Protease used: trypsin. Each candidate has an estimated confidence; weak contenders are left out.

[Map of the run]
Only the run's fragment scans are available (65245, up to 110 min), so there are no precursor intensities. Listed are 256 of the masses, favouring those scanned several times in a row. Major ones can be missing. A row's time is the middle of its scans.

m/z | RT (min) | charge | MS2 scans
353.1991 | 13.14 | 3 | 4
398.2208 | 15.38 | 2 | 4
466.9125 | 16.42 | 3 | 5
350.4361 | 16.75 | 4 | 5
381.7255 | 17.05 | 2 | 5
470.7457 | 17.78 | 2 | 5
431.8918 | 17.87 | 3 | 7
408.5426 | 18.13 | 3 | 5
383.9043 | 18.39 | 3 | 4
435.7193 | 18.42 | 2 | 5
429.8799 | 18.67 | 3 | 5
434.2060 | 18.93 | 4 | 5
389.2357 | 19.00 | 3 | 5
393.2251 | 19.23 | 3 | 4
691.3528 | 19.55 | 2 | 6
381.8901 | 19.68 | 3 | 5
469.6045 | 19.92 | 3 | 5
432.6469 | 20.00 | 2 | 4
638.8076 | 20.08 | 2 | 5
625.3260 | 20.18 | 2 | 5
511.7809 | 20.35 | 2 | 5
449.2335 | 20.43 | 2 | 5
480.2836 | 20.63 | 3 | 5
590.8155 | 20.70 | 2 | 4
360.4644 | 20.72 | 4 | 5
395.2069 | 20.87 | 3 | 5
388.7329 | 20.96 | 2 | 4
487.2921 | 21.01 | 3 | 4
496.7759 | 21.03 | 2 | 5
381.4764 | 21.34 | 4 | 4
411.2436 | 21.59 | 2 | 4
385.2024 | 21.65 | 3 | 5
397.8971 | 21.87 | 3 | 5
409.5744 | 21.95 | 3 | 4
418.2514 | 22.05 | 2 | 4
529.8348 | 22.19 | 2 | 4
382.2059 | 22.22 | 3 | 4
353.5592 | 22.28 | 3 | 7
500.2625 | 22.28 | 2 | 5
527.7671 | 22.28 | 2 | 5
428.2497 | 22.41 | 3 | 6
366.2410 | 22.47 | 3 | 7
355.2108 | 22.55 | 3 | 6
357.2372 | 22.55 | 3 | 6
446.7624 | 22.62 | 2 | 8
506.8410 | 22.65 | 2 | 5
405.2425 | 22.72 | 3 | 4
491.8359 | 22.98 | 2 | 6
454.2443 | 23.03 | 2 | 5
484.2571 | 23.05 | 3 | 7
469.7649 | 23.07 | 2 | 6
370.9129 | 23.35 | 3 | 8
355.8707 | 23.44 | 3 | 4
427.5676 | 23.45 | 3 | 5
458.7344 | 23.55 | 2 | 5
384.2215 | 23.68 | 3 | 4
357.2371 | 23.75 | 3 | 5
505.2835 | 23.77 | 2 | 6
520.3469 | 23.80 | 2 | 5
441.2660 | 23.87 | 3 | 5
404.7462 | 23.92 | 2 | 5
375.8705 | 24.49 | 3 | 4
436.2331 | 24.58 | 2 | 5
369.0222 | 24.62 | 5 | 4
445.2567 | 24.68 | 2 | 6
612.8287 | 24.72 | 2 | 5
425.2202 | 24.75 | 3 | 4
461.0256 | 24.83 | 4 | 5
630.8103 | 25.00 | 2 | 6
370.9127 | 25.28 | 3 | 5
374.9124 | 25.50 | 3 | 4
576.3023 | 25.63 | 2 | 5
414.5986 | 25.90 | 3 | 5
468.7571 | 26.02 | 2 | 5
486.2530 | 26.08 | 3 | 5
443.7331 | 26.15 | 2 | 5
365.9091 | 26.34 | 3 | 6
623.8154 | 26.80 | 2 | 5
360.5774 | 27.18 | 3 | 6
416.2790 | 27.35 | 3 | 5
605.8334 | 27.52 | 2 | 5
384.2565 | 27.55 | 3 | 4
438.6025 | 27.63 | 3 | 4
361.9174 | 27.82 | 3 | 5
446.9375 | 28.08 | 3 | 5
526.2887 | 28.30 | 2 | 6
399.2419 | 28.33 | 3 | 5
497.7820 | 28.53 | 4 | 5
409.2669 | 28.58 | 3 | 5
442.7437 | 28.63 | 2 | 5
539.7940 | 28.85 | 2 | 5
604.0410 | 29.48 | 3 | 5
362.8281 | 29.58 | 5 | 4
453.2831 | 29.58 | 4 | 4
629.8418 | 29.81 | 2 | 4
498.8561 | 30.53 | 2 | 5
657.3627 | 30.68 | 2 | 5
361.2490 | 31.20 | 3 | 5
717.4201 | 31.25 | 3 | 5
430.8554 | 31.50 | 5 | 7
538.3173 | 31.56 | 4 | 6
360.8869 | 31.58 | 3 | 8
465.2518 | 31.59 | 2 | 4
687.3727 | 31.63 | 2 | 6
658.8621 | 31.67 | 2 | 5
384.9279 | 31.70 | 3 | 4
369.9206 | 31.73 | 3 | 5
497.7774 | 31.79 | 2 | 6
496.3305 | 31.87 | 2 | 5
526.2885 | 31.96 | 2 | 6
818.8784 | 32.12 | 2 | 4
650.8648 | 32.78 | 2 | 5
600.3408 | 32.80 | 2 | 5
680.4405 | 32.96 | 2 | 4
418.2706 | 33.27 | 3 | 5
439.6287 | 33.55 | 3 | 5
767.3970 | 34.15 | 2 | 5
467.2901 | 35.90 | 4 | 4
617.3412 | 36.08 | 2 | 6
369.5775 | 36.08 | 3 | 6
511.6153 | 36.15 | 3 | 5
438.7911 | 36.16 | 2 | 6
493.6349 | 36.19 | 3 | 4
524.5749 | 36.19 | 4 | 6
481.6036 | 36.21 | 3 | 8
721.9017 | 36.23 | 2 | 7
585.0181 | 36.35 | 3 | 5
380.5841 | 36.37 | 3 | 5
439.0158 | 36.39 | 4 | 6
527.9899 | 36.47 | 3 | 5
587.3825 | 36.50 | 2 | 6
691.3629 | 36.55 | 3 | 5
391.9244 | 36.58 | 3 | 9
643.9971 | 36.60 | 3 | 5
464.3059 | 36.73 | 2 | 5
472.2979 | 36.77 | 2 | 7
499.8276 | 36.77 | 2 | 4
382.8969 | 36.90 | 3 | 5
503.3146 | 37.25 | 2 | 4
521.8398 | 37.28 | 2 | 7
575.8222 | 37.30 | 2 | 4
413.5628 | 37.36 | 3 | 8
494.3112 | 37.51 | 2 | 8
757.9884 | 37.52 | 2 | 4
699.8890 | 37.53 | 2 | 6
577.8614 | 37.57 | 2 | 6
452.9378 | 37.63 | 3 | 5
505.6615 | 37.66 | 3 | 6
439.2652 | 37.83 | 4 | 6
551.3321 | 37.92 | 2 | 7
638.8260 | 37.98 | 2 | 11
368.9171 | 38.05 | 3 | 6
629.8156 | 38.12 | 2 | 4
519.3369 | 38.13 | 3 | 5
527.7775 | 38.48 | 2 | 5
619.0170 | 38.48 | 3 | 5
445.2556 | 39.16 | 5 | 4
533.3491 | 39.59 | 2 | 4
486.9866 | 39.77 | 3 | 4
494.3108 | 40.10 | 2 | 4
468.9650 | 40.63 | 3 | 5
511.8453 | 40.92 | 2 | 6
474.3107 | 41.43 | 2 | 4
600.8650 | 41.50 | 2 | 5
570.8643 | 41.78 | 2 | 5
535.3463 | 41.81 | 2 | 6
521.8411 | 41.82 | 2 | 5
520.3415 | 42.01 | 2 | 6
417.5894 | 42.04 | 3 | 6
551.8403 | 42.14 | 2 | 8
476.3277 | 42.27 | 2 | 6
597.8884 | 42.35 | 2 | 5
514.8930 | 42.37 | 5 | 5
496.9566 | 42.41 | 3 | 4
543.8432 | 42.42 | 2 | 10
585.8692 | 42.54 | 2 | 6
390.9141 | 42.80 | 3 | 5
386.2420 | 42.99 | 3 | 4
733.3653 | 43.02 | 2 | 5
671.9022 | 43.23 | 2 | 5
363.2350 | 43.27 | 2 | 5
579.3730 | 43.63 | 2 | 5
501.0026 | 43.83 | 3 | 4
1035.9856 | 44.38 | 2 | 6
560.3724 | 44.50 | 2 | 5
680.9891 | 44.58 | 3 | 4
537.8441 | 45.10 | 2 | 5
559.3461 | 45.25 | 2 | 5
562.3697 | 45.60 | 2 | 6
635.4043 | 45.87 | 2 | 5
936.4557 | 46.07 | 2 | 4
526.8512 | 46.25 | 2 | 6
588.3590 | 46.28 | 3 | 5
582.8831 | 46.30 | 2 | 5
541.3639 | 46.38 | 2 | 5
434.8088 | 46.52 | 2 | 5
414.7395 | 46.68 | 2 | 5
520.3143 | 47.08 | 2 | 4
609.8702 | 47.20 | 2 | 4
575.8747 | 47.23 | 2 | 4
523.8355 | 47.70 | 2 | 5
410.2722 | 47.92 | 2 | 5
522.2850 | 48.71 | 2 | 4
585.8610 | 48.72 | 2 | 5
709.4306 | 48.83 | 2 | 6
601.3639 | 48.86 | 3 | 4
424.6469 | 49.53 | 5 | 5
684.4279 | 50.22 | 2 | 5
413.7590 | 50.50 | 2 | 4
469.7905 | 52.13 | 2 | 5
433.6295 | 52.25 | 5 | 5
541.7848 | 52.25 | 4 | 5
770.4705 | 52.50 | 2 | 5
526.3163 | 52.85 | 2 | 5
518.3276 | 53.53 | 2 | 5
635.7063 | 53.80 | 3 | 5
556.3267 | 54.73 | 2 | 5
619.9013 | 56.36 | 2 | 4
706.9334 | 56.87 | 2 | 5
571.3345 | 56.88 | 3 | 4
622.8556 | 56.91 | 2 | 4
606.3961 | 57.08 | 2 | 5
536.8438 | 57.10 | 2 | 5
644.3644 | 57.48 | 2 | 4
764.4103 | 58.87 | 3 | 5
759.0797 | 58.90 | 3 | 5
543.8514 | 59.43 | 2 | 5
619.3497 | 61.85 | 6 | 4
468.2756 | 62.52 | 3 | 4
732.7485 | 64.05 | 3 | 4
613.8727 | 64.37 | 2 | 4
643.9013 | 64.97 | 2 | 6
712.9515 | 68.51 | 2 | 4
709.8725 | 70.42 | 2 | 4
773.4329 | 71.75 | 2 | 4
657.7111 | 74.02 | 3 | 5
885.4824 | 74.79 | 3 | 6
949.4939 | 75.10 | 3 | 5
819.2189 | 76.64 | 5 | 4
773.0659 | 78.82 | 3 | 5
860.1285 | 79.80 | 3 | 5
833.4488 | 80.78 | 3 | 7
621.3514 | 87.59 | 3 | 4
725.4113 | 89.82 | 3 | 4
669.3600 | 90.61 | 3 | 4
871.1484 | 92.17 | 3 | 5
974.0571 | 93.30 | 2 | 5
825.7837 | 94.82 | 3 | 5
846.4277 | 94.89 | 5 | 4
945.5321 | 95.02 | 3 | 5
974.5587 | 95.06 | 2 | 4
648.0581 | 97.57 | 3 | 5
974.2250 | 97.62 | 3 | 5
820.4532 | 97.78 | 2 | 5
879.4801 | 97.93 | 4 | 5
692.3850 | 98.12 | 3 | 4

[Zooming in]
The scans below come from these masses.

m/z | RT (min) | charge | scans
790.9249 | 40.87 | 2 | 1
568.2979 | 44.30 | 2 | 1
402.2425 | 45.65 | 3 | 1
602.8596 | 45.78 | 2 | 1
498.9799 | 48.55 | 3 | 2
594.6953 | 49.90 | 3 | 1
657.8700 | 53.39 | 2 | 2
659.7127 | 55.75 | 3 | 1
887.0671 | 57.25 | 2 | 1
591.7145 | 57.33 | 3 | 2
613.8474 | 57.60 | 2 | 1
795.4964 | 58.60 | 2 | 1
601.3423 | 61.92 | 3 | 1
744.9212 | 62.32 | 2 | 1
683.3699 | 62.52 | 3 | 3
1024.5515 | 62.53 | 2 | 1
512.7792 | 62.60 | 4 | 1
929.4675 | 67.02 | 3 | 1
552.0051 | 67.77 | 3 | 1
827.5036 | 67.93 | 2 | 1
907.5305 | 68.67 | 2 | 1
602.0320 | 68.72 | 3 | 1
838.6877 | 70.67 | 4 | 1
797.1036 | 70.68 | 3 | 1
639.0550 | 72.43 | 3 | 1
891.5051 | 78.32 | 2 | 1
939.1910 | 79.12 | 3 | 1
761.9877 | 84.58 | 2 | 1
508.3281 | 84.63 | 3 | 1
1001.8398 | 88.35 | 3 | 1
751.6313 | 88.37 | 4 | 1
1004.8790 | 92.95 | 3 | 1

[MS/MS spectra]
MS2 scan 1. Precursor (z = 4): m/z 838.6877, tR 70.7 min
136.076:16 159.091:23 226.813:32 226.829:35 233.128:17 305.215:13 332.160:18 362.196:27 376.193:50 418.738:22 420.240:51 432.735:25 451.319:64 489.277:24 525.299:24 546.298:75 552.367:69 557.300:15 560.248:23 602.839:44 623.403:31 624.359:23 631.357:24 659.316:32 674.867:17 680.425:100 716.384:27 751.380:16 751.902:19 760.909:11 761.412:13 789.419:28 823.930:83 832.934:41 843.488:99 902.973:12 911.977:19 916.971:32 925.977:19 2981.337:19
Assignment: (tmtpro)-N(deam)HGHIINIGSTAGSWPYAGGNVYGATK(tmtpro)
Probability correct: 99%
Explained peaks: 136.076 (Imm-Y), 159.091 (Imm-W), 305.215 (tag ion), 332.160 (internal PYA), 376.193 (b4(2+)), 420.240 (b1), 432.735 (b5(2+)), 451.319 (y1), 489.277 (b6(2+)), 546.298 (b7(2+)), 552.367 (y2), 557.300 (b2), 560.248 (internal PYAGGN), 602.839 (b8(2+)), 623.403 (y3), 631.357 (b9(2+)), 674.867 (b10(2+)), 680.425 (y4), 716.384 (b11-H2O(2+)), 751.380 (b4), 751.902 (b12-H2O(2+)), 760.909 (b12(2+)), 761.412 (b12(2+) isotope), 789.419 (b13(2+)), 823.930 (b14-H2O(2+)), 832.934 (b14(2+)), 843.488 (y5), 916.971 (b15-H2O(2+)), 925.977 (b15(2+))

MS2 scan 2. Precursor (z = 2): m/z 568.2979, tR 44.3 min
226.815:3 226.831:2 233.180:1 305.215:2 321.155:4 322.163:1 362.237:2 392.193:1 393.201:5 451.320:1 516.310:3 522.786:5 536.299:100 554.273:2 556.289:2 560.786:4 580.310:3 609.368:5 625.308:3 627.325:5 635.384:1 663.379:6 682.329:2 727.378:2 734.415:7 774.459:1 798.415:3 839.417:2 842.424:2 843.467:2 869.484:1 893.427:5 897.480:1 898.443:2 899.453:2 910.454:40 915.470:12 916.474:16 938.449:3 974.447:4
Assignment: (tmtpro)-GM(ox)AFAYR
Probability correct: 90%
Explained peaks: 305.215 (tag ion), 321.155 (y2-NH3), 362.237 (b1), 392.193 (y3-NH3), 516.310 (b3-CH4SO), 536.299 (p-CH4SO(2+)), 556.289 (y4), 580.310 (b3), 627.325 (y5), 663.379 (b4-CH4SO), 727.378 (b4), 734.415 (b5-CH4SO), 798.415 (b5), 897.480 (b6-CH4SO)

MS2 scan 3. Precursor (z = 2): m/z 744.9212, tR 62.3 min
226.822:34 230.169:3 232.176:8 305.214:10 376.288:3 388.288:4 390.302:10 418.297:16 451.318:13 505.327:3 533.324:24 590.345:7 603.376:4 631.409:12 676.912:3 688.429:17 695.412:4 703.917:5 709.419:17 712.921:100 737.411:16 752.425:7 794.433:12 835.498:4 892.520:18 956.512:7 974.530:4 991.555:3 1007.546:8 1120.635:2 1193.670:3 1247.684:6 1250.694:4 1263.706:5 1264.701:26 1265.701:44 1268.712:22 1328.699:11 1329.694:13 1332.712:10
Assignment: (tmtpro)-IDGFGPM(ox)K(tmtpro)
Probability correct: 99%
Explained peaks: 305.214 (tag ion), 390.302 (a1), 418.297 (b1), 451.318 (y1), 505.327 (a2), 533.324 (b2), 590.345 (b3), 631.409 (y3-CH4SO), 688.429 (y4-CH4SO), 695.412 (y3), 709.419 (a4), 712.921 (p-CH4SO(2+)), 737.411 (b4), 752.425 (y4), 794.433 (b5), 835.498 (y5-CH4SO), 892.520 (y6-CH4SO), 956.512 (y6), 1007.546 (y7-CH4SO)

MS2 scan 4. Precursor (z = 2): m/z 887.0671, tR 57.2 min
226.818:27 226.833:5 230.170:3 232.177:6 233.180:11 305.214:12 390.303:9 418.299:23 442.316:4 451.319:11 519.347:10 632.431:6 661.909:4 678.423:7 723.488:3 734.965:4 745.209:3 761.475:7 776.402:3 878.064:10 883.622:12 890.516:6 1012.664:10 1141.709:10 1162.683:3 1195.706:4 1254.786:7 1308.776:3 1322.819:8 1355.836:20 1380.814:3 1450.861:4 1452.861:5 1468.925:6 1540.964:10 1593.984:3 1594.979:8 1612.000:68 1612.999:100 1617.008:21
Assignment: (tmtpro)-ITLEEK(tmtpro)K(tmtpro)
Probability correct: 99%
Explained peaks: 305.214 (tag ion), 390.303 (a1), 418.299 (b1), 451.319 (y1), 519.347 (b2), 632.431 (b3), 661.909 (b6(2+)), 678.423 (y6(2+)), 761.475 (b4), 878.064 (p-H2O(2+)), 883.622 (y2), 890.516 (b5), 1012.664 (y3), 1141.709 (y4), 1254.786 (y5), 1322.819 (b6), 1355.836 (y6)

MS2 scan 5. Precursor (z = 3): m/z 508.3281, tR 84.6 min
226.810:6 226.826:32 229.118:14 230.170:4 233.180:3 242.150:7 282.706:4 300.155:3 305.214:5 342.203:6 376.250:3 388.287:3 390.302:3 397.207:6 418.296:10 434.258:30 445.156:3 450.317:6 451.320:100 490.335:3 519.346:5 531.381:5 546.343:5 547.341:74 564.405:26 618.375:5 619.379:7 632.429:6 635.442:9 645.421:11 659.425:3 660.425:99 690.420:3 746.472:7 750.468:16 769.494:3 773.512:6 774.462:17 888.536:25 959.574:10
Assignment: (tmtpro)-ELLLDAIK(tmtpro)
Probability correct: 99%
Explained peaks: 229.118 (internal LD), 282.706 (y2(2+)), 300.155 (internal LDA), 305.214 (tag ion), 342.203 (internal LLD), 434.258 (b1), 451.320 (y1), 519.346 (a2), 547.341 (b2), 564.405 (y2), 632.429 (a3), 635.442 (y3), 660.425 (b3), 750.468 (y4), 773.512 (b4), 888.536 (b5), 959.574 (b6)

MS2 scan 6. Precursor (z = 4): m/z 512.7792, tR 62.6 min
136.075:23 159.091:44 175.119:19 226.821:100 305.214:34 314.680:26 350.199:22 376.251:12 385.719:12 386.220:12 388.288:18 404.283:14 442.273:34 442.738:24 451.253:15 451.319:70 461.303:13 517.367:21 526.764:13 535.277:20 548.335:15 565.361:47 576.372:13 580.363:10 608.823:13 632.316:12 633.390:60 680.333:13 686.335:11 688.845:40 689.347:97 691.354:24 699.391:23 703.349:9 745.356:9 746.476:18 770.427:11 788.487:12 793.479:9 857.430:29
Assignment: (tmtpro)-HWAANQGWDLNK(tmtpro)
Probability correct: 99%
Explained peaks: 159.091 (Imm-W), 305.214 (tag ion), 314.680 (b2(2+)), 350.199 (b3(2+)), 385.719 (b4(2+)), 442.273 (b1), 442.738 (b5(2+)), 451.319 (y1), 526.764 (b7-NH3(2+)), 535.277 (b7(2+)), 548.335 (y2-NH3), 565.361 (y2), 699.391 (b3), 770.427 (b4), 793.479 (y4)

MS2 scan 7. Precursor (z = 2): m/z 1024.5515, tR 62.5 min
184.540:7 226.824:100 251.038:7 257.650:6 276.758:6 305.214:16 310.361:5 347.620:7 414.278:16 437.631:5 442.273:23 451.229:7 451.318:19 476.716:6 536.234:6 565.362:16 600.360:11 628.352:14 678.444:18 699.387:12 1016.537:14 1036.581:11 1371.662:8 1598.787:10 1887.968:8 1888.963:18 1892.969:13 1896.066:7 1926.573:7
The same neutral mass as scan 6, in a different charge state and at about the same time. Shared peaks include that scan's b1, b3, y1 and y2.
Assignment: (tmtpro)-HWAANQGWDLNK(tmtpro)
Probability correct: 99%
Explained peaks: 305.214 (tag ion), 414.278 (a1), 442.273 (b1), 451.318 (y1), 565.362 (y2), 600.360 (a2), 628.352 (b2), 678.444 (y3), 699.387 (b3), 1036.581 (y6)

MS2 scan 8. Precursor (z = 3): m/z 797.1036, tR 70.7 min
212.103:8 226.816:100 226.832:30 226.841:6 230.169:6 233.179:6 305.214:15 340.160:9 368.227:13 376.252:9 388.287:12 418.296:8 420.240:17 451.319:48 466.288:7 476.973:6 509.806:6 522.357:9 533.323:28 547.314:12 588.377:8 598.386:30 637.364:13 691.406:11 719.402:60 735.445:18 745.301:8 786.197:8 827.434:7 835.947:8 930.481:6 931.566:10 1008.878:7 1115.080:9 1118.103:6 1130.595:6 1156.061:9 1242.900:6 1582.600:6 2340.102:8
Assignment: (tmtpro)-DLWPNQAQNSPVHFK(tmtpro)
Probability correct: 99%
Explained peaks: 212.103 (internal PN), 305.214 (tag ion), 340.160 (internal PNQ), 368.227 (y3(2+)), 420.240 (b1), 451.319 (y1), 466.288 (y5(2+)), 509.806 (y6(2+)), 533.323 (b2), 598.386 (y2), 691.406 (a3), 719.402 (b3), 735.445 (y3), 827.434 (y12-NH3(2+)), 835.947 (y12(2+)), 931.566 (y5)

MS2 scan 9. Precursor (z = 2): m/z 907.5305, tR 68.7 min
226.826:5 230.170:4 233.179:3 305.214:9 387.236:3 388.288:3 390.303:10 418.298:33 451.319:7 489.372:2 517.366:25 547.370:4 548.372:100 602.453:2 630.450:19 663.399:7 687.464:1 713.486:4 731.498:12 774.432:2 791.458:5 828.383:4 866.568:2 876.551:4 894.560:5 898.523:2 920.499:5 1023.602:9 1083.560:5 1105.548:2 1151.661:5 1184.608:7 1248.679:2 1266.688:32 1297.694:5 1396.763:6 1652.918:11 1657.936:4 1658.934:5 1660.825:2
Assignment: (tmtpro)-IVLTYEQDPK(tmtpro)
Probability correct: 99%
Explained peaks: 305.214 (tag ion), 390.303 (a1), 418.298 (b1), 451.319 (y1), 489.372 (a2), 517.366 (b2), 548.372 (y2), 602.453 (a3), 630.450 (b3), 663.399 (y3), 713.486 (b4-H2O), 731.498 (b4), 774.432 (y4-NH3), 791.458 (y4), 866.568 (a5), 876.551 (b5-H2O), 894.560 (b5), 898.523 (p-H2O(2+)), 920.499 (y5), 1023.602 (b6), 1083.560 (y6), 1151.661 (b7), 1184.608 (y7), 1248.679 (b8-H2O), 1266.688 (b8), 1297.694 (y8), 1396.763 (y9)

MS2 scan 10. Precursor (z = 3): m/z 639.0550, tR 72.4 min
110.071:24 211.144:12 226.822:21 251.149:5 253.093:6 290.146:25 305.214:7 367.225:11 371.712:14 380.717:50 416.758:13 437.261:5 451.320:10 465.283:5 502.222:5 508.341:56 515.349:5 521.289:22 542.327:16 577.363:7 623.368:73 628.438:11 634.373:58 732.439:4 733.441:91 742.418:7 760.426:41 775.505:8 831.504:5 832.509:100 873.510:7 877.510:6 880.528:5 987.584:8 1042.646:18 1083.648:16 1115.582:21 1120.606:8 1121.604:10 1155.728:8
Assignment: (tmtpro)-SEIVIPVIHDGK(tmtpro)
Probability correct: 99%
Explained peaks: 110.071 (Imm-H), 211.144 (internal IP), 251.149 (internal IH), 253.093 (internal HD), 305.214 (tag ion), 371.712 (y4-H2O(2+)), 380.717 (y4(2+)), 437.261 (y5(2+)), 451.320 (y1), 508.341 (y2), 521.289 (b2), 623.368 (y3), 634.373 (b3), 733.441 (b4), 742.418 (y4-H2O), 760.426 (y4), 873.510 (y5), 1042.646 (b7), 1155.728 (b8)

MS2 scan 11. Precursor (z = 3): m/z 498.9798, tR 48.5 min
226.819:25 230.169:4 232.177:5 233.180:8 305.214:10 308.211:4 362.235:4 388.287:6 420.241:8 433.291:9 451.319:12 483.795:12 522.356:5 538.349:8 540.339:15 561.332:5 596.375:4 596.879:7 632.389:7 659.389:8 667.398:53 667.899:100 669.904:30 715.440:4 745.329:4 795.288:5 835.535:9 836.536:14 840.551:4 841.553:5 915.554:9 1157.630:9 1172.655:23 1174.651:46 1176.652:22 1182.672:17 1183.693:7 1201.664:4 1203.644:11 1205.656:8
Assignment: (tmtpro)-DK(tmtpro)NILAGR
Probability correct: 90%
Explained peaks: 305.214 (tag ion), 420.241 (b1), 483.795 (b3(2+)), 538.349 (y7(2+)), 540.339 (b4(2+)), 596.879 (b5(2+)), 632.389 (b6(2+))

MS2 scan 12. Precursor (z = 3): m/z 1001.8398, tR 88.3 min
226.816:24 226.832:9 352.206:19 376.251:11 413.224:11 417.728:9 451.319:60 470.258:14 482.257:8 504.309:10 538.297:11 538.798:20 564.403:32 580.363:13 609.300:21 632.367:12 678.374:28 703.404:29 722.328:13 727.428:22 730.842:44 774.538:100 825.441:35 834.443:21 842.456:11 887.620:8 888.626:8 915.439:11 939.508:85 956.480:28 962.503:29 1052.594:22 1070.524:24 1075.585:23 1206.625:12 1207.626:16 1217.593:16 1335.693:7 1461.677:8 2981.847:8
Assignment: (tmtpro)-STGQFMNFNEYSAGILPDFEK(tmtpro)
Probability correct: 99%
Explained peaks: 451.319 (y1), 470.258 (y5(2+)), 580.363 (y2), 678.374 (b4), 727.428 (y3), 825.441 (b5), 842.456 (y4), 939.508 (y5), 956.480 (b6), 1052.594 (y6), 1070.524 (b7), 1217.593 (b8)

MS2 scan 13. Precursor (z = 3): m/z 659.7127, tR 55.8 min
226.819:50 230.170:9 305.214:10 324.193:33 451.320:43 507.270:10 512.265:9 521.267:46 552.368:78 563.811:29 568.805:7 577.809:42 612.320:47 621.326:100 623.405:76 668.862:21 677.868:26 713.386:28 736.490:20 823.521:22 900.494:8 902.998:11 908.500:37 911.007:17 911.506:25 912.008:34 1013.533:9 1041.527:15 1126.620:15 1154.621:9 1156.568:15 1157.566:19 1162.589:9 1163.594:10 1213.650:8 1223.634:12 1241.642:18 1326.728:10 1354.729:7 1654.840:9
Assignment: (tmtpro)-RADYSGSLSLATK(tmtpro)
Probability correct: 99%
Explained peaks: 305.214 (tag ion), 324.193 (b3(2+)), 451.320 (y1), 512.265 (b7-H2O(2+)), 521.267 (b7(2+)), 552.368 (y2), 568.805 (b8-H2O(2+)), 577.809 (b8(2+)), 612.320 (b9-H2O(2+)), 621.326 (b9(2+)), 623.405 (y3), 668.862 (b10-H2O(2+)), 677.868 (b10(2+)), 713.386 (b11(2+)), 736.490 (y4), 823.521 (y5), 1013.533 (a7), 1041.527 (b7), 1126.620 (a8), 1154.621 (b8), 1213.650 (a9), 1223.634 (b9-H2O), 1241.642 (b9), 1326.728 (a10), 1354.729 (b10)

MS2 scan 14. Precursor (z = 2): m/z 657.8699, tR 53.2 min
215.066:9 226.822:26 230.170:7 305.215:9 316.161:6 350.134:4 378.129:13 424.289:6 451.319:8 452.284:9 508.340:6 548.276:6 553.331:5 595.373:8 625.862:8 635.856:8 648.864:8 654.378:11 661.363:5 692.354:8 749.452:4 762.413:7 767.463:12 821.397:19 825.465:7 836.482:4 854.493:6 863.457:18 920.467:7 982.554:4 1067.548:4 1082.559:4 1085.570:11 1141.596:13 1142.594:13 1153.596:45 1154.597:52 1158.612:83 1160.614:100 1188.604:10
Assignment: (tmtpro)-FTTLSQSAR
Probability correct: 99%
Explained peaks: 305.215 (tag ion), 316.161 (y3-NH3), 424.289 (a1), 452.284 (b1), 548.276 (y5), 553.331 (b2), 648.864 (p-H2O(2+)), 654.378 (b3), 661.363 (y6), 749.452 (b4-H2O), 762.413 (y7), 767.463 (b4), 836.482 (b5-H2O), 854.493 (b5), 863.457 (y8), 982.554 (b6)

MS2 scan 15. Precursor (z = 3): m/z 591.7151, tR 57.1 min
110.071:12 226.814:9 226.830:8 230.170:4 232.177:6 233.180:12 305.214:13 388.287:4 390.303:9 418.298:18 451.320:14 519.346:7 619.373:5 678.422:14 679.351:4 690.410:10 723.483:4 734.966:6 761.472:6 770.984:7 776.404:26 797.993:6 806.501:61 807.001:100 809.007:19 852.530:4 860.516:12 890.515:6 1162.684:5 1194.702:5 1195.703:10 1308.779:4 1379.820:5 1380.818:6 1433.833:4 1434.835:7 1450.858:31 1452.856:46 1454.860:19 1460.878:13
The same neutral mass as scan 4, in a different charge state and at about the same time. Shared peaks include scan 4's b1, b2, b4, b5, y1 and y6(2+).
Assignment: (tmtpro)-ITLEEK(tmtpro)K(tmtpro)
Probability correct: 90%
Explained peaks: 305.214 (tag ion), 390.303 (a1), 418.298 (b1), 451.320 (y1), 519.346 (b2), 678.422 (y6(2+)), 761.472 (b4), 890.515 (b5)
Probable second peptide in the scan: (tmtpro)-GGSLALGHPFAATGGR (3+), giving 619.373 (b4), 679.351 (y7), 690.410 (b5), 776.404 (y8), 860.516 (b7)

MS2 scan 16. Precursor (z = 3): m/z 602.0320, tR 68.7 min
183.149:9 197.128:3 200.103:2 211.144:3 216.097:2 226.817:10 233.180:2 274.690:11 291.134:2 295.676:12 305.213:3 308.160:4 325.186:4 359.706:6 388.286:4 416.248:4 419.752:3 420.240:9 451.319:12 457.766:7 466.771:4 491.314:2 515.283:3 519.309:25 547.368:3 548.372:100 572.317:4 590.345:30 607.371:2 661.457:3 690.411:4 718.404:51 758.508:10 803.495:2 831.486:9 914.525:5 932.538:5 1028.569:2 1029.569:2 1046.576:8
Assignment: (tmtpro)-DVAQLTNPLPK(tmtpro)
Probability correct: 99%
Explained peaks: 183.149 (internal PL-CO), 200.103 (internal AQ), 211.144 (internal PL), 216.097 (internal TN), 274.690 (y2(2+)), 305.213 (tag ion), 325.186 (internal NPL), 420.240 (b1), 451.319 (y1), 491.314 (a2), 519.309 (b2), 548.372 (y2), 590.345 (b3), 661.457 (y3), 690.411 (a4), 718.404 (b4), 758.508 (y4), 803.495 (a5), 831.486 (b5), 914.525 (b6-H2O), 932.538 (b6), 1028.569 (b7-H2O), 1029.569 (b7-H2O isotope), 1046.576 (b7)

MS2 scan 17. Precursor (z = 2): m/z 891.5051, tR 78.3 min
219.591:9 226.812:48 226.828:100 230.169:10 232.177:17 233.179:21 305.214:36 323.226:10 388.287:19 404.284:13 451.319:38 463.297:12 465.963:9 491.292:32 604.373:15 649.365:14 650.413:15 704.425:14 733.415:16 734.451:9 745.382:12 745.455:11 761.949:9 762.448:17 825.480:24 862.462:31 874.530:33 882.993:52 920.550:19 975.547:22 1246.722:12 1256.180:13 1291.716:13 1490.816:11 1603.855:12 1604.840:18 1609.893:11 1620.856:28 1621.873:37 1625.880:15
Assignment: (tmtpro)-WLEELK(tmtpro)NQN
Probability correct: 99%
Explained peaks: 305.214 (tag ion), 463.297 (a1), 491.292 (b1), 604.373 (b2), 704.425 (b6(2+)), 733.415 (b3), 825.480 (b8(2+)), 862.462 (b4), 882.993 (p-NH3(2+)), 920.550 (y5), 975.547 (b5), 1291.716 (y8)

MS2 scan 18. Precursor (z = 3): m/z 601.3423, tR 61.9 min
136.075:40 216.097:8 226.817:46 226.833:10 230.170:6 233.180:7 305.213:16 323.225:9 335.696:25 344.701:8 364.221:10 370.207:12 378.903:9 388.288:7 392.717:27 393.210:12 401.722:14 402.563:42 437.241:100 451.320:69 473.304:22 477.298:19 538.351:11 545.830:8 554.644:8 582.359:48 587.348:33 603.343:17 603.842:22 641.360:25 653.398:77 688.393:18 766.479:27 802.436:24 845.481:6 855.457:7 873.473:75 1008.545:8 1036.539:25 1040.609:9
Assignment: (tmtpro)-PANTNAYIAMK(tmtpro)
Probability correct: 99%
Explained peaks: 136.075 (Imm-Y), 216.097 (internal NT), 305.213 (tag ion), 451.320 (y1), 473.304 (b2), 582.359 (y2), 587.348 (b3), 653.398 (y3), 688.393 (b4), 766.479 (y4), 802.436 (b5), 845.481 (a6), 855.457 (b6-H2O), 873.473 (b6), 1008.545 (a7), 1036.539 (b7)

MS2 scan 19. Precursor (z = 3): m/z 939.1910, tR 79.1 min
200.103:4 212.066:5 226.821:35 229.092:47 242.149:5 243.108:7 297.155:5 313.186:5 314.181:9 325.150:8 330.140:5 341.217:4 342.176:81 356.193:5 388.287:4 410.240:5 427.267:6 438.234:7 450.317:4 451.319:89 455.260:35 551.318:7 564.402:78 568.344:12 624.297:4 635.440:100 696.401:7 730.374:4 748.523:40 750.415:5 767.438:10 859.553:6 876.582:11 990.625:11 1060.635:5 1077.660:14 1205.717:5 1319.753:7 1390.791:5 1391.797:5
Assignment: NNILLQAGTSTLAQANQSNQLALK(tmtpro)
Probability correct: 99%
Explained peaks: 200.103 (internal QA), 212.066 (b2-NH3), 229.092 (b2), 242.149 (internal LQ), 243.108 (internal NQ), 313.186 (internal LQA), 314.181 (a3), 325.150 (b3-NH3), 330.140 (internal NQS), 341.217 (internal NIL), 342.176 (b3), 356.193 (internal NQL), 427.267 (a4), 438.234 (b4-NH3), 451.319 (y1), 455.260 (b4), 551.318 (b5-NH3), 564.402 (y2), 568.344 (b5), 635.440 (y3), 696.401 (b6), 748.523 (y4), 750.415 (b7-NH3), 767.438 (b7), 859.553 (y5-NH3), 876.582 (y5), 990.625 (y6), 1060.635 (y7-NH3), 1077.660 (y7), 1205.717 (y8), 1319.753 (y9), 1390.791 (y10), 1391.797 (y10 isotope)

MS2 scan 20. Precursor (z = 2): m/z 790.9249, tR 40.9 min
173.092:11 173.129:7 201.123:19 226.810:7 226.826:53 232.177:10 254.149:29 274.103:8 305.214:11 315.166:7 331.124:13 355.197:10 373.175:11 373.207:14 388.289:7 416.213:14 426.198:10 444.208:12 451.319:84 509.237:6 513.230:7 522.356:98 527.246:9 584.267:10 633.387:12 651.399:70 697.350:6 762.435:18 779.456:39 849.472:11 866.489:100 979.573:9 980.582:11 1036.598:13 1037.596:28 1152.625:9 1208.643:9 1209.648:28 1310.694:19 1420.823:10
Assignment: ATVTGDGLSQEAK(tmtpro)
Probability correct: 99%
Explained peaks: 173.092 (b2), 173.129 (internal TV-CO), 201.123 (internal TV), 254.149 (b3-H2O), 274.103 (internal TGD), 305.214 (tag ion), 331.124 (internal TGDG), 355.197 (b4-H2O), 373.207 (b4), 451.319 (y1), 522.356 (y2), 527.246 (b6-H2O), 584.267 (b7-H2O), 633.387 (y3-H2O), 651.399 (y3), 697.350 (b8-H2O), 762.435 (y4-NH3), 779.456 (y4), 866.489 (y5), 979.573 (y6), 980.582 (y6 isotope), 1036.598 (y7), 1208.643 (y9)

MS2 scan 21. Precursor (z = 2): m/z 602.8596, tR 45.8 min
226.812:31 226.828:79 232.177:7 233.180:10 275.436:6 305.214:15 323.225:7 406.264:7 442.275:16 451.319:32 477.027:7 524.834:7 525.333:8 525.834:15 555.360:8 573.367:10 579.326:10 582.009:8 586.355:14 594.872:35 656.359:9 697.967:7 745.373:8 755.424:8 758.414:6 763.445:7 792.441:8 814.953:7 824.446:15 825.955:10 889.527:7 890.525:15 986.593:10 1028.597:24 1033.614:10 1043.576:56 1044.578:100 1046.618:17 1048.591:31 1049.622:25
Assignment: (tmtpro)-HIAYLGAR
Probability correct: 90%
Explained peaks: 305.214 (tag ion), 442.275 (b1), 555.360 (b2), 579.326 (y5), 763.445 (y7)

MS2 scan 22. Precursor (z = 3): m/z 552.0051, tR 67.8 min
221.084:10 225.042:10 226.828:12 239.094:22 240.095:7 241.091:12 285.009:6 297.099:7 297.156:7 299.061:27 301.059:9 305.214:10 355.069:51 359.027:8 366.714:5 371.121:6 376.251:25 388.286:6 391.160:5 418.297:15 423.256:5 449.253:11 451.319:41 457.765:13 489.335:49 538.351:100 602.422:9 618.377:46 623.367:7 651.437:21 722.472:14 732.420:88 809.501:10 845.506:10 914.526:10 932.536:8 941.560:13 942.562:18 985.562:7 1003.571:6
Assignment: (tmtpro)-AIENLSAISK(tmtpro)
Probability correct: 99%
Explained peaks: 305.214 (tag ion), 376.251 (b1), 451.319 (y1), 489.335 (b2), 538.351 (y2), 618.377 (b3), 651.437 (y3), 722.472 (y4), 732.420 (b4), 809.501 (y5), 845.506 (b5), 914.526 (b6-H2O), 932.536 (b6), 985.562 (b7-H2O), 1003.571 (b7)

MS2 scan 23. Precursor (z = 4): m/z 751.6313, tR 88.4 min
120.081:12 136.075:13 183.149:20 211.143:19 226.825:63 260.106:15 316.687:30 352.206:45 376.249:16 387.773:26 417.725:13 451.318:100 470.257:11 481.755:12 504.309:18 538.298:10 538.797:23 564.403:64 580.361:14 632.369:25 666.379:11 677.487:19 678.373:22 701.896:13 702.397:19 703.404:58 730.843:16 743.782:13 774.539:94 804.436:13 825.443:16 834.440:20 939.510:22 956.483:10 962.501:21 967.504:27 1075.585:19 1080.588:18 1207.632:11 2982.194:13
Same neutral mass as scan 12, in a different charge state and at about the same time. The peaks in common include scan 12's b4, b5, b6, y1, y2, y5 and y5(2+).
Assignment: (tmtpro)-STGQFMNFNEYSAGILPDFEK(tmtpro)
Probability correct: 90%
Explained peaks: 120.081 (Imm-F), 136.075 (Imm-Y), 451.318 (y1), 470.257 (y5(2+)), 580.361 (y2), 678.373 (b4), 825.443 (b5), 939.510 (y5), 956.483 (b6), 967.504 (y14(2+))
Probable second peptide in the scan: (tmtpro)-AQQAMQLMQESNYTDALPLLK(tmtpro) (4+), giving 504.309 (b2), 564.403 (y2), 632.369 (b3), 677.487 (y3), 703.404 (b4), 774.539 (y4), 834.440 (b5), 962.501 (b6), 1075.585 (b7)

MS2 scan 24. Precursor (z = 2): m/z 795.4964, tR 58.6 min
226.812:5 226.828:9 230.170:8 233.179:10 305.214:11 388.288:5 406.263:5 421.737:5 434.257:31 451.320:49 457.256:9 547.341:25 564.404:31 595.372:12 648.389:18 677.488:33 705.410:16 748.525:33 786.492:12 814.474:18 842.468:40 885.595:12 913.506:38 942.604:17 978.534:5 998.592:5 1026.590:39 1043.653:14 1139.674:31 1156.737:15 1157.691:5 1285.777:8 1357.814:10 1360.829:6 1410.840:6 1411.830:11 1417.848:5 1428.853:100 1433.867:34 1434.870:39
Assignment: (tmtpro)-ELTGHALLK(tmtpro)
Probability correct: 99%
Explained peaks: 305.214 (tag ion), 406.263 (a1), 421.737 (b5(2+)), 434.257 (b1), 451.320 (y1), 457.256 (b6(2+)), 547.341 (b2), 564.404 (y2), 648.389 (b3), 677.488 (y3), 705.410 (b4), 748.525 (y4), 786.492 (p-H2O(2+)), 814.474 (a5), 842.468 (b5), 913.506 (b6), 942.604 (y6), 998.592 (a7), 1026.590 (b7), 1043.653 (y7), 1139.674 (b8), 1156.737 (y8)

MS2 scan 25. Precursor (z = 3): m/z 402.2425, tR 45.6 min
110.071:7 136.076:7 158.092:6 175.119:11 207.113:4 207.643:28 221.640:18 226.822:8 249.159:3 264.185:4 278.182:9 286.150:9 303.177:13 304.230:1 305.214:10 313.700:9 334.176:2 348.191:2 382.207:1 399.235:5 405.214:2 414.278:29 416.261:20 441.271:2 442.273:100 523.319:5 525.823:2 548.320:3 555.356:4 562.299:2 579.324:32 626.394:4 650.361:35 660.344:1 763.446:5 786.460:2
The same neutral mass as scan 21, in a different charge state and at about the same time. Shared peaks include scan 21's b1, b2, y5 and y7.
Assignment: (tmtpro)-HIAYLGAR
Probability correct: 99%
Explained peaks: 110.071 (Imm-H), 136.076 (Imm-Y), 158.092 (y1-NH3), 175.119 (y1), 221.640 (b1(2+)), 278.182 (b2(2+)), 286.150 (y3-NH3), 303.177 (y3), 305.214 (tag ion), 313.700 (b3(2+)), 334.176 (internal YLG), 348.191 (internal IAY), 399.235 (y4-NH3), 405.214 (internal AYLG), 414.278 (a1), 416.261 (y4), 442.273 (b1), 555.356 (b2), 562.299 (y5-NH3), 579.324 (y5), 626.394 (b3), 650.361 (y6), 763.446 (y7)

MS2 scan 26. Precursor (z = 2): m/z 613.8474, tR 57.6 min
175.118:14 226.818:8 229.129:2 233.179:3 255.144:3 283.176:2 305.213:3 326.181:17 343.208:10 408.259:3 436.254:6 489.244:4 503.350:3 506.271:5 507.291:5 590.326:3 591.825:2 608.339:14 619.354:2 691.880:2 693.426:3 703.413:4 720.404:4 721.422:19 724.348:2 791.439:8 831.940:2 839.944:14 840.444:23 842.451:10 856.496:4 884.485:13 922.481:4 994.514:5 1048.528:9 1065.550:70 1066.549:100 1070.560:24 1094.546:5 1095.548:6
Assignment: (tmtpro)-MATLYPAR
Probability correct: 99%
Explained peaks: 175.118 (y1), 229.129 (y2-NH3), 305.213 (tag ion), 326.181 (y3-NH3), 343.208 (y3), 408.259 (a1), 436.254 (b1), 489.244 (y4-NH3), 506.271 (y4), 507.291 (b2), 590.326 (b3-H2O), 608.339 (b3), 619.354 (y5), 693.426 (a4), 703.413 (b4-H2O), 720.404 (y6), 721.422 (b4), 791.439 (y7), 856.496 (a5), 884.485 (b5)

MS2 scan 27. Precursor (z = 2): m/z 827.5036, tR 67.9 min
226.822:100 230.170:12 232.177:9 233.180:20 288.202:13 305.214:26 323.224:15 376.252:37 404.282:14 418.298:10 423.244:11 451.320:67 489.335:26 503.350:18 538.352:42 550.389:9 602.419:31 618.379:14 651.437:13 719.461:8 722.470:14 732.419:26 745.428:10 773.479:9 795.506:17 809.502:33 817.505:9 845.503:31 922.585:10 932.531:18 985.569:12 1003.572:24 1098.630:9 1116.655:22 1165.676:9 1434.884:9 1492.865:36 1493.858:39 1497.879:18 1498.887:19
Same neutral mass as scan 22, in a different charge state and at about the same time. Shared peaks include scan 22's b5, b6, b7, y1, y2, y3, y4 and y5.
Assignment: (tmtpro)-AIENLSAISK(tmtpro)
Probability correct: 99%
Explained peaks: 305.214 (tag ion), 376.252 (b1), 451.320 (y1), 489.335 (b2), 538.352 (y2), 618.379 (b3), 651.437 (y3), 722.470 (y4), 732.419 (b4), 809.502 (y5), 817.505 (a5), 845.503 (b5), 922.585 (y6), 932.531 (b6), 985.569 (b7-H2O), 1003.572 (b7), 1098.630 (b8-H2O), 1116.655 (b8), 1165.676 (y8)

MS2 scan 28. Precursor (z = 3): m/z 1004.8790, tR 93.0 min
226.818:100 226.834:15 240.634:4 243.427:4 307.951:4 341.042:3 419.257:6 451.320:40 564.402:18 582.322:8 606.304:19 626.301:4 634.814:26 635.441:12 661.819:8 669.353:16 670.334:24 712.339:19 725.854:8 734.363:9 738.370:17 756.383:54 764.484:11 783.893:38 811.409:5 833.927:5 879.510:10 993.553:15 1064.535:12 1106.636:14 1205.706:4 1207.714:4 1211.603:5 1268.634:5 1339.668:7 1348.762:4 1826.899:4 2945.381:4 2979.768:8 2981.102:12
Assignment: (tmtpro)-NYSSPPNFGAQVVAAVLNDEALK(tmtpro)
Probability correct: 99%
Explained peaks: 419.257 (b1), 451.320 (y1), 564.402 (y2), 582.322 (b2), 635.441 (y3), 669.353 (b3), 738.370 (b4-H2O), 756.383 (b4), 764.484 (y4), 879.510 (y5), 993.553 (y6), 1064.535 (b7), 1106.636 (y7), 1205.706 (y8), 1211.603 (b8), 1268.634 (b9), 1339.668 (b10)

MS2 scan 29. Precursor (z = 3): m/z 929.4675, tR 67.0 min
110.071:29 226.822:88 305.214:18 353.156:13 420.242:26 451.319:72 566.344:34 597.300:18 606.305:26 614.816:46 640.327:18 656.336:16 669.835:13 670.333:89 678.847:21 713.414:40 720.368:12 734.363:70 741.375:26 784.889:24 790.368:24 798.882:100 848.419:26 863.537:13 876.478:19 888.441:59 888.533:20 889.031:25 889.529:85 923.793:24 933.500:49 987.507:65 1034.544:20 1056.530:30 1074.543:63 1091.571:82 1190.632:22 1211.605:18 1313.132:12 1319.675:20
Assignment: (tmtpro)-DGYTFVSHQQEVGTGYFDK(tmtpro)
Probability correct: 99%
Explained peaks: 110.071 (Imm-H), 305.214 (tag ion), 353.156 (internal SHQ), 420.242 (b1), 451.319 (y1), 566.344 (y2), 597.300 (b8-H2O(2+)), 606.305 (b8(2+)), 640.327 (b3), 670.333 (b9(2+)), 713.414 (y3), 734.363 (b10(2+)), 741.375 (b4), 790.368 (b11-NH3(2+)), 798.882 (b11(2+)), 848.419 (b12(2+)), 876.478 (y4), 888.441 (b5), 923.793 (p-NH3(3+)), 933.500 (y5), 987.507 (b6), 1034.544 (y6), 1056.530 (b7-H2O), 1074.543 (b7), 1091.571 (y7), 1190.632 (y8), 1211.605 (b8), 1319.675 (y9)

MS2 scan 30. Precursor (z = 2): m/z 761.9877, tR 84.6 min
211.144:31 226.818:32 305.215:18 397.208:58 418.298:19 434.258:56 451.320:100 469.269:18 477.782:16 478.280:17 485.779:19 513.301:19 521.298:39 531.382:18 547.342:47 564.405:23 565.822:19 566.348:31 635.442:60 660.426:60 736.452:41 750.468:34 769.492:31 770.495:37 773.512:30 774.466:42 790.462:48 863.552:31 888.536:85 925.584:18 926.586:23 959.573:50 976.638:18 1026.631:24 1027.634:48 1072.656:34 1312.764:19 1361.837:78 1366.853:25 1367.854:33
Same neutral mass as scan 5, in a different charge state and at about the same time. Shared peaks include that scan's b3, b4, b5, b6, y1, y2, y3 and y4.
Assignment: (tmtpro)-ELLLDAIK(tmtpro)
Probability correct: 99%
Explained peaks: 305.215 (tag ion), 434.258 (b1), 451.320 (y1), 547.342 (b2), 564.405 (y2), 635.442 (y3), 660.426 (b3), 750.468 (y4), 773.512 (b4), 863.552 (y5), 888.536 (b5), 959.573 (b6), 976.638 (y6), 1072.656 (b7)

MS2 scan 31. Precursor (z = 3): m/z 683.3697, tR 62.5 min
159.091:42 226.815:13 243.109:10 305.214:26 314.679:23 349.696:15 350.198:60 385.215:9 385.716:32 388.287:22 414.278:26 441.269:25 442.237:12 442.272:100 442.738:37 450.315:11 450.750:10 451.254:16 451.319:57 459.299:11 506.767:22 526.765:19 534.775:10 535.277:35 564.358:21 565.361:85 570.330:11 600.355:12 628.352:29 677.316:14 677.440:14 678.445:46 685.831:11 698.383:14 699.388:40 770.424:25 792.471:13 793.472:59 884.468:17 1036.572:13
The same neutral mass as scan 6, in a different charge state and at about the same time. Recurring here: scan 6's b3(2+), b4, b4(2+), b5(2+), b7(2+), y1, y2 and y4.
Assignment: (tmtpro)-HWAANQGWDLNK(tmtpro)
Probability correct: 99%
Explained peaks: 159.091 (Imm-W), 243.109 (internal NQ), 305.214 (tag ion), 314.679 (b2(2+)), 350.198 (b3(2+)), 385.716 (b4(2+)), 414.278 (a1), 442.272 (b1), 442.738 (b5(2+)), 451.319 (y1), 506.767 (b6(2+)), 526.765 (b7-NH3(2+)), 535.277 (b7(2+)), 565.361 (y2), 600.355 (a2), 628.352 (b2), 677.316 (b9-NH3(2+)), 678.445 (y3), 685.831 (b9(2+)), 699.388 (b3), 770.424 (b4), 793.472 (y4), 884.468 (b5), 1036.572 (y6)

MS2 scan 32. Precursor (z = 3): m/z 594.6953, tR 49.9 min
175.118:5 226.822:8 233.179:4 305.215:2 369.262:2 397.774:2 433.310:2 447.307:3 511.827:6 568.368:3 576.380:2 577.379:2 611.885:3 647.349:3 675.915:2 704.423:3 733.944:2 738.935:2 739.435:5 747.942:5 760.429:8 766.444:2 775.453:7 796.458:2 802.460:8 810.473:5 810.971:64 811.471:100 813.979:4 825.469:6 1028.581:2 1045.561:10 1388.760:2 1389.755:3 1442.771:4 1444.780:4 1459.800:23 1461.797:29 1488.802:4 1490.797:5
Assignment: (tmtpro)-K(tmtpro)GVELSQGSLR
Probability correct: 99%
Explained peaks: 175.118 (y1), 305.215 (tag ion), 369.262 (b1(2+)), 397.774 (b2(2+)), 447.307 (b3(2+)), 511.827 (b4(2+)), 568.368 (b5(2+)), 611.885 (b6(2+)), 647.349 (y6), 675.915 (b7(2+)), 704.423 (b8(2+)), 738.935 (b9-H2O(2+)), 739.435 (b9-NH3(2+)), 747.942 (b9(2+)), 760.429 (y7), 1045.561 (y10)

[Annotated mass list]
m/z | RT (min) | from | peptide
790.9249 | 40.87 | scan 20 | ATVTGDGLSQEAK(tmtpro)
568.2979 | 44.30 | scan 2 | (tmtpro)-GM(ox)AFAYR
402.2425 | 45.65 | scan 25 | (tmtpro)-HIAYLGAR
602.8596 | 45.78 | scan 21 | (tmtpro)-HIAYLGAR
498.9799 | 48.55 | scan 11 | (tmtpro)-DK(tmtpro)NILAGR
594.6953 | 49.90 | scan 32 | (tmtpro)-K(tmtpro)GVELSQGSLR
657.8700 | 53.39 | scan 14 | (tmtpro)-FTTLSQSAR
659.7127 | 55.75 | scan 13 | (tmtpro)-RADYSGSLSLATK(tmtpro)
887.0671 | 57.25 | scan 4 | (tmtpro)-ITLEEK(tmtpro)K(tmtpro)
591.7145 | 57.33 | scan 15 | (tmtpro)-ITLEEK(tmtpro)K(tmtpro)
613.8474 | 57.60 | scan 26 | (tmtpro)-MATLYPAR
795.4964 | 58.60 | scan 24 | (tmtpro)-ELTGHALLK(tmtpro)
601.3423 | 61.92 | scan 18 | (tmtpro)-PANTNAYIAMK(tmtpro)
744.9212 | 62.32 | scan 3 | (tmtpro)-IDGFGPM(ox)K(tmtpro)
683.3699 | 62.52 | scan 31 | (tmtpro)-HWAANQGWDLNK(tmtpro)
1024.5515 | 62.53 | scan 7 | (tmtpro)-HWAANQGWDLNK(tmtpro)
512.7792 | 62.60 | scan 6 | (tmtpro)-HWAANQGWDLNK(tmtpro)
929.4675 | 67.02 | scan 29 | (tmtpro)-DGYTFVSHQQEVGTGYFDK(tmtpro)
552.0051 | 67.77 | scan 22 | (tmtpro)-AIENLSAISK(tmtpro)
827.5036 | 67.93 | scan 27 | (tmtpro)-AIENLSAISK(tmtpro)
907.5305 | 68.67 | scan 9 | (tmtpro)-IVLTYEQDPK(tmtpro)
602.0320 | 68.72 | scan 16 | (tmtpro)-DVAQLTNPLPK(tmtpro)
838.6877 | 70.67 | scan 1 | (tmtpro)-N(deam)HGHIINIGSTAGSWPYAGGNVYGATK(tmtpro)
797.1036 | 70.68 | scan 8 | (tmtpro)-DLWPNQAQNSPVHFK(tmtpro)
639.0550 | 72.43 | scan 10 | (tmtpro)-SEIVIPVIHDGK(tmtpro)
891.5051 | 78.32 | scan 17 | (tmtpro)-WLEELK(tmtpro)NQN
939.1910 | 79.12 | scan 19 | NNILLQAGTSTLAQANQSNQLALK(tmtpro)
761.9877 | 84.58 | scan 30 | (tmtpro)-ELLLDAIK(tmtpro)
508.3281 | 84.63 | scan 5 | (tmtpro)-ELLLDAIK(tmtpro)
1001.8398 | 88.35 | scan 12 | (tmtpro)-STGQFMNFNEYSAGILPDFEK(tmtpro)
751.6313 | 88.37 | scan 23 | (tmtpro)-STGQFMNFNEYSAGILPDFEK(tmtpro)
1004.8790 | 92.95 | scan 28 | (tmtpro)-NYSSPPNFGAQVVAAVLNDEALK(tmtpro)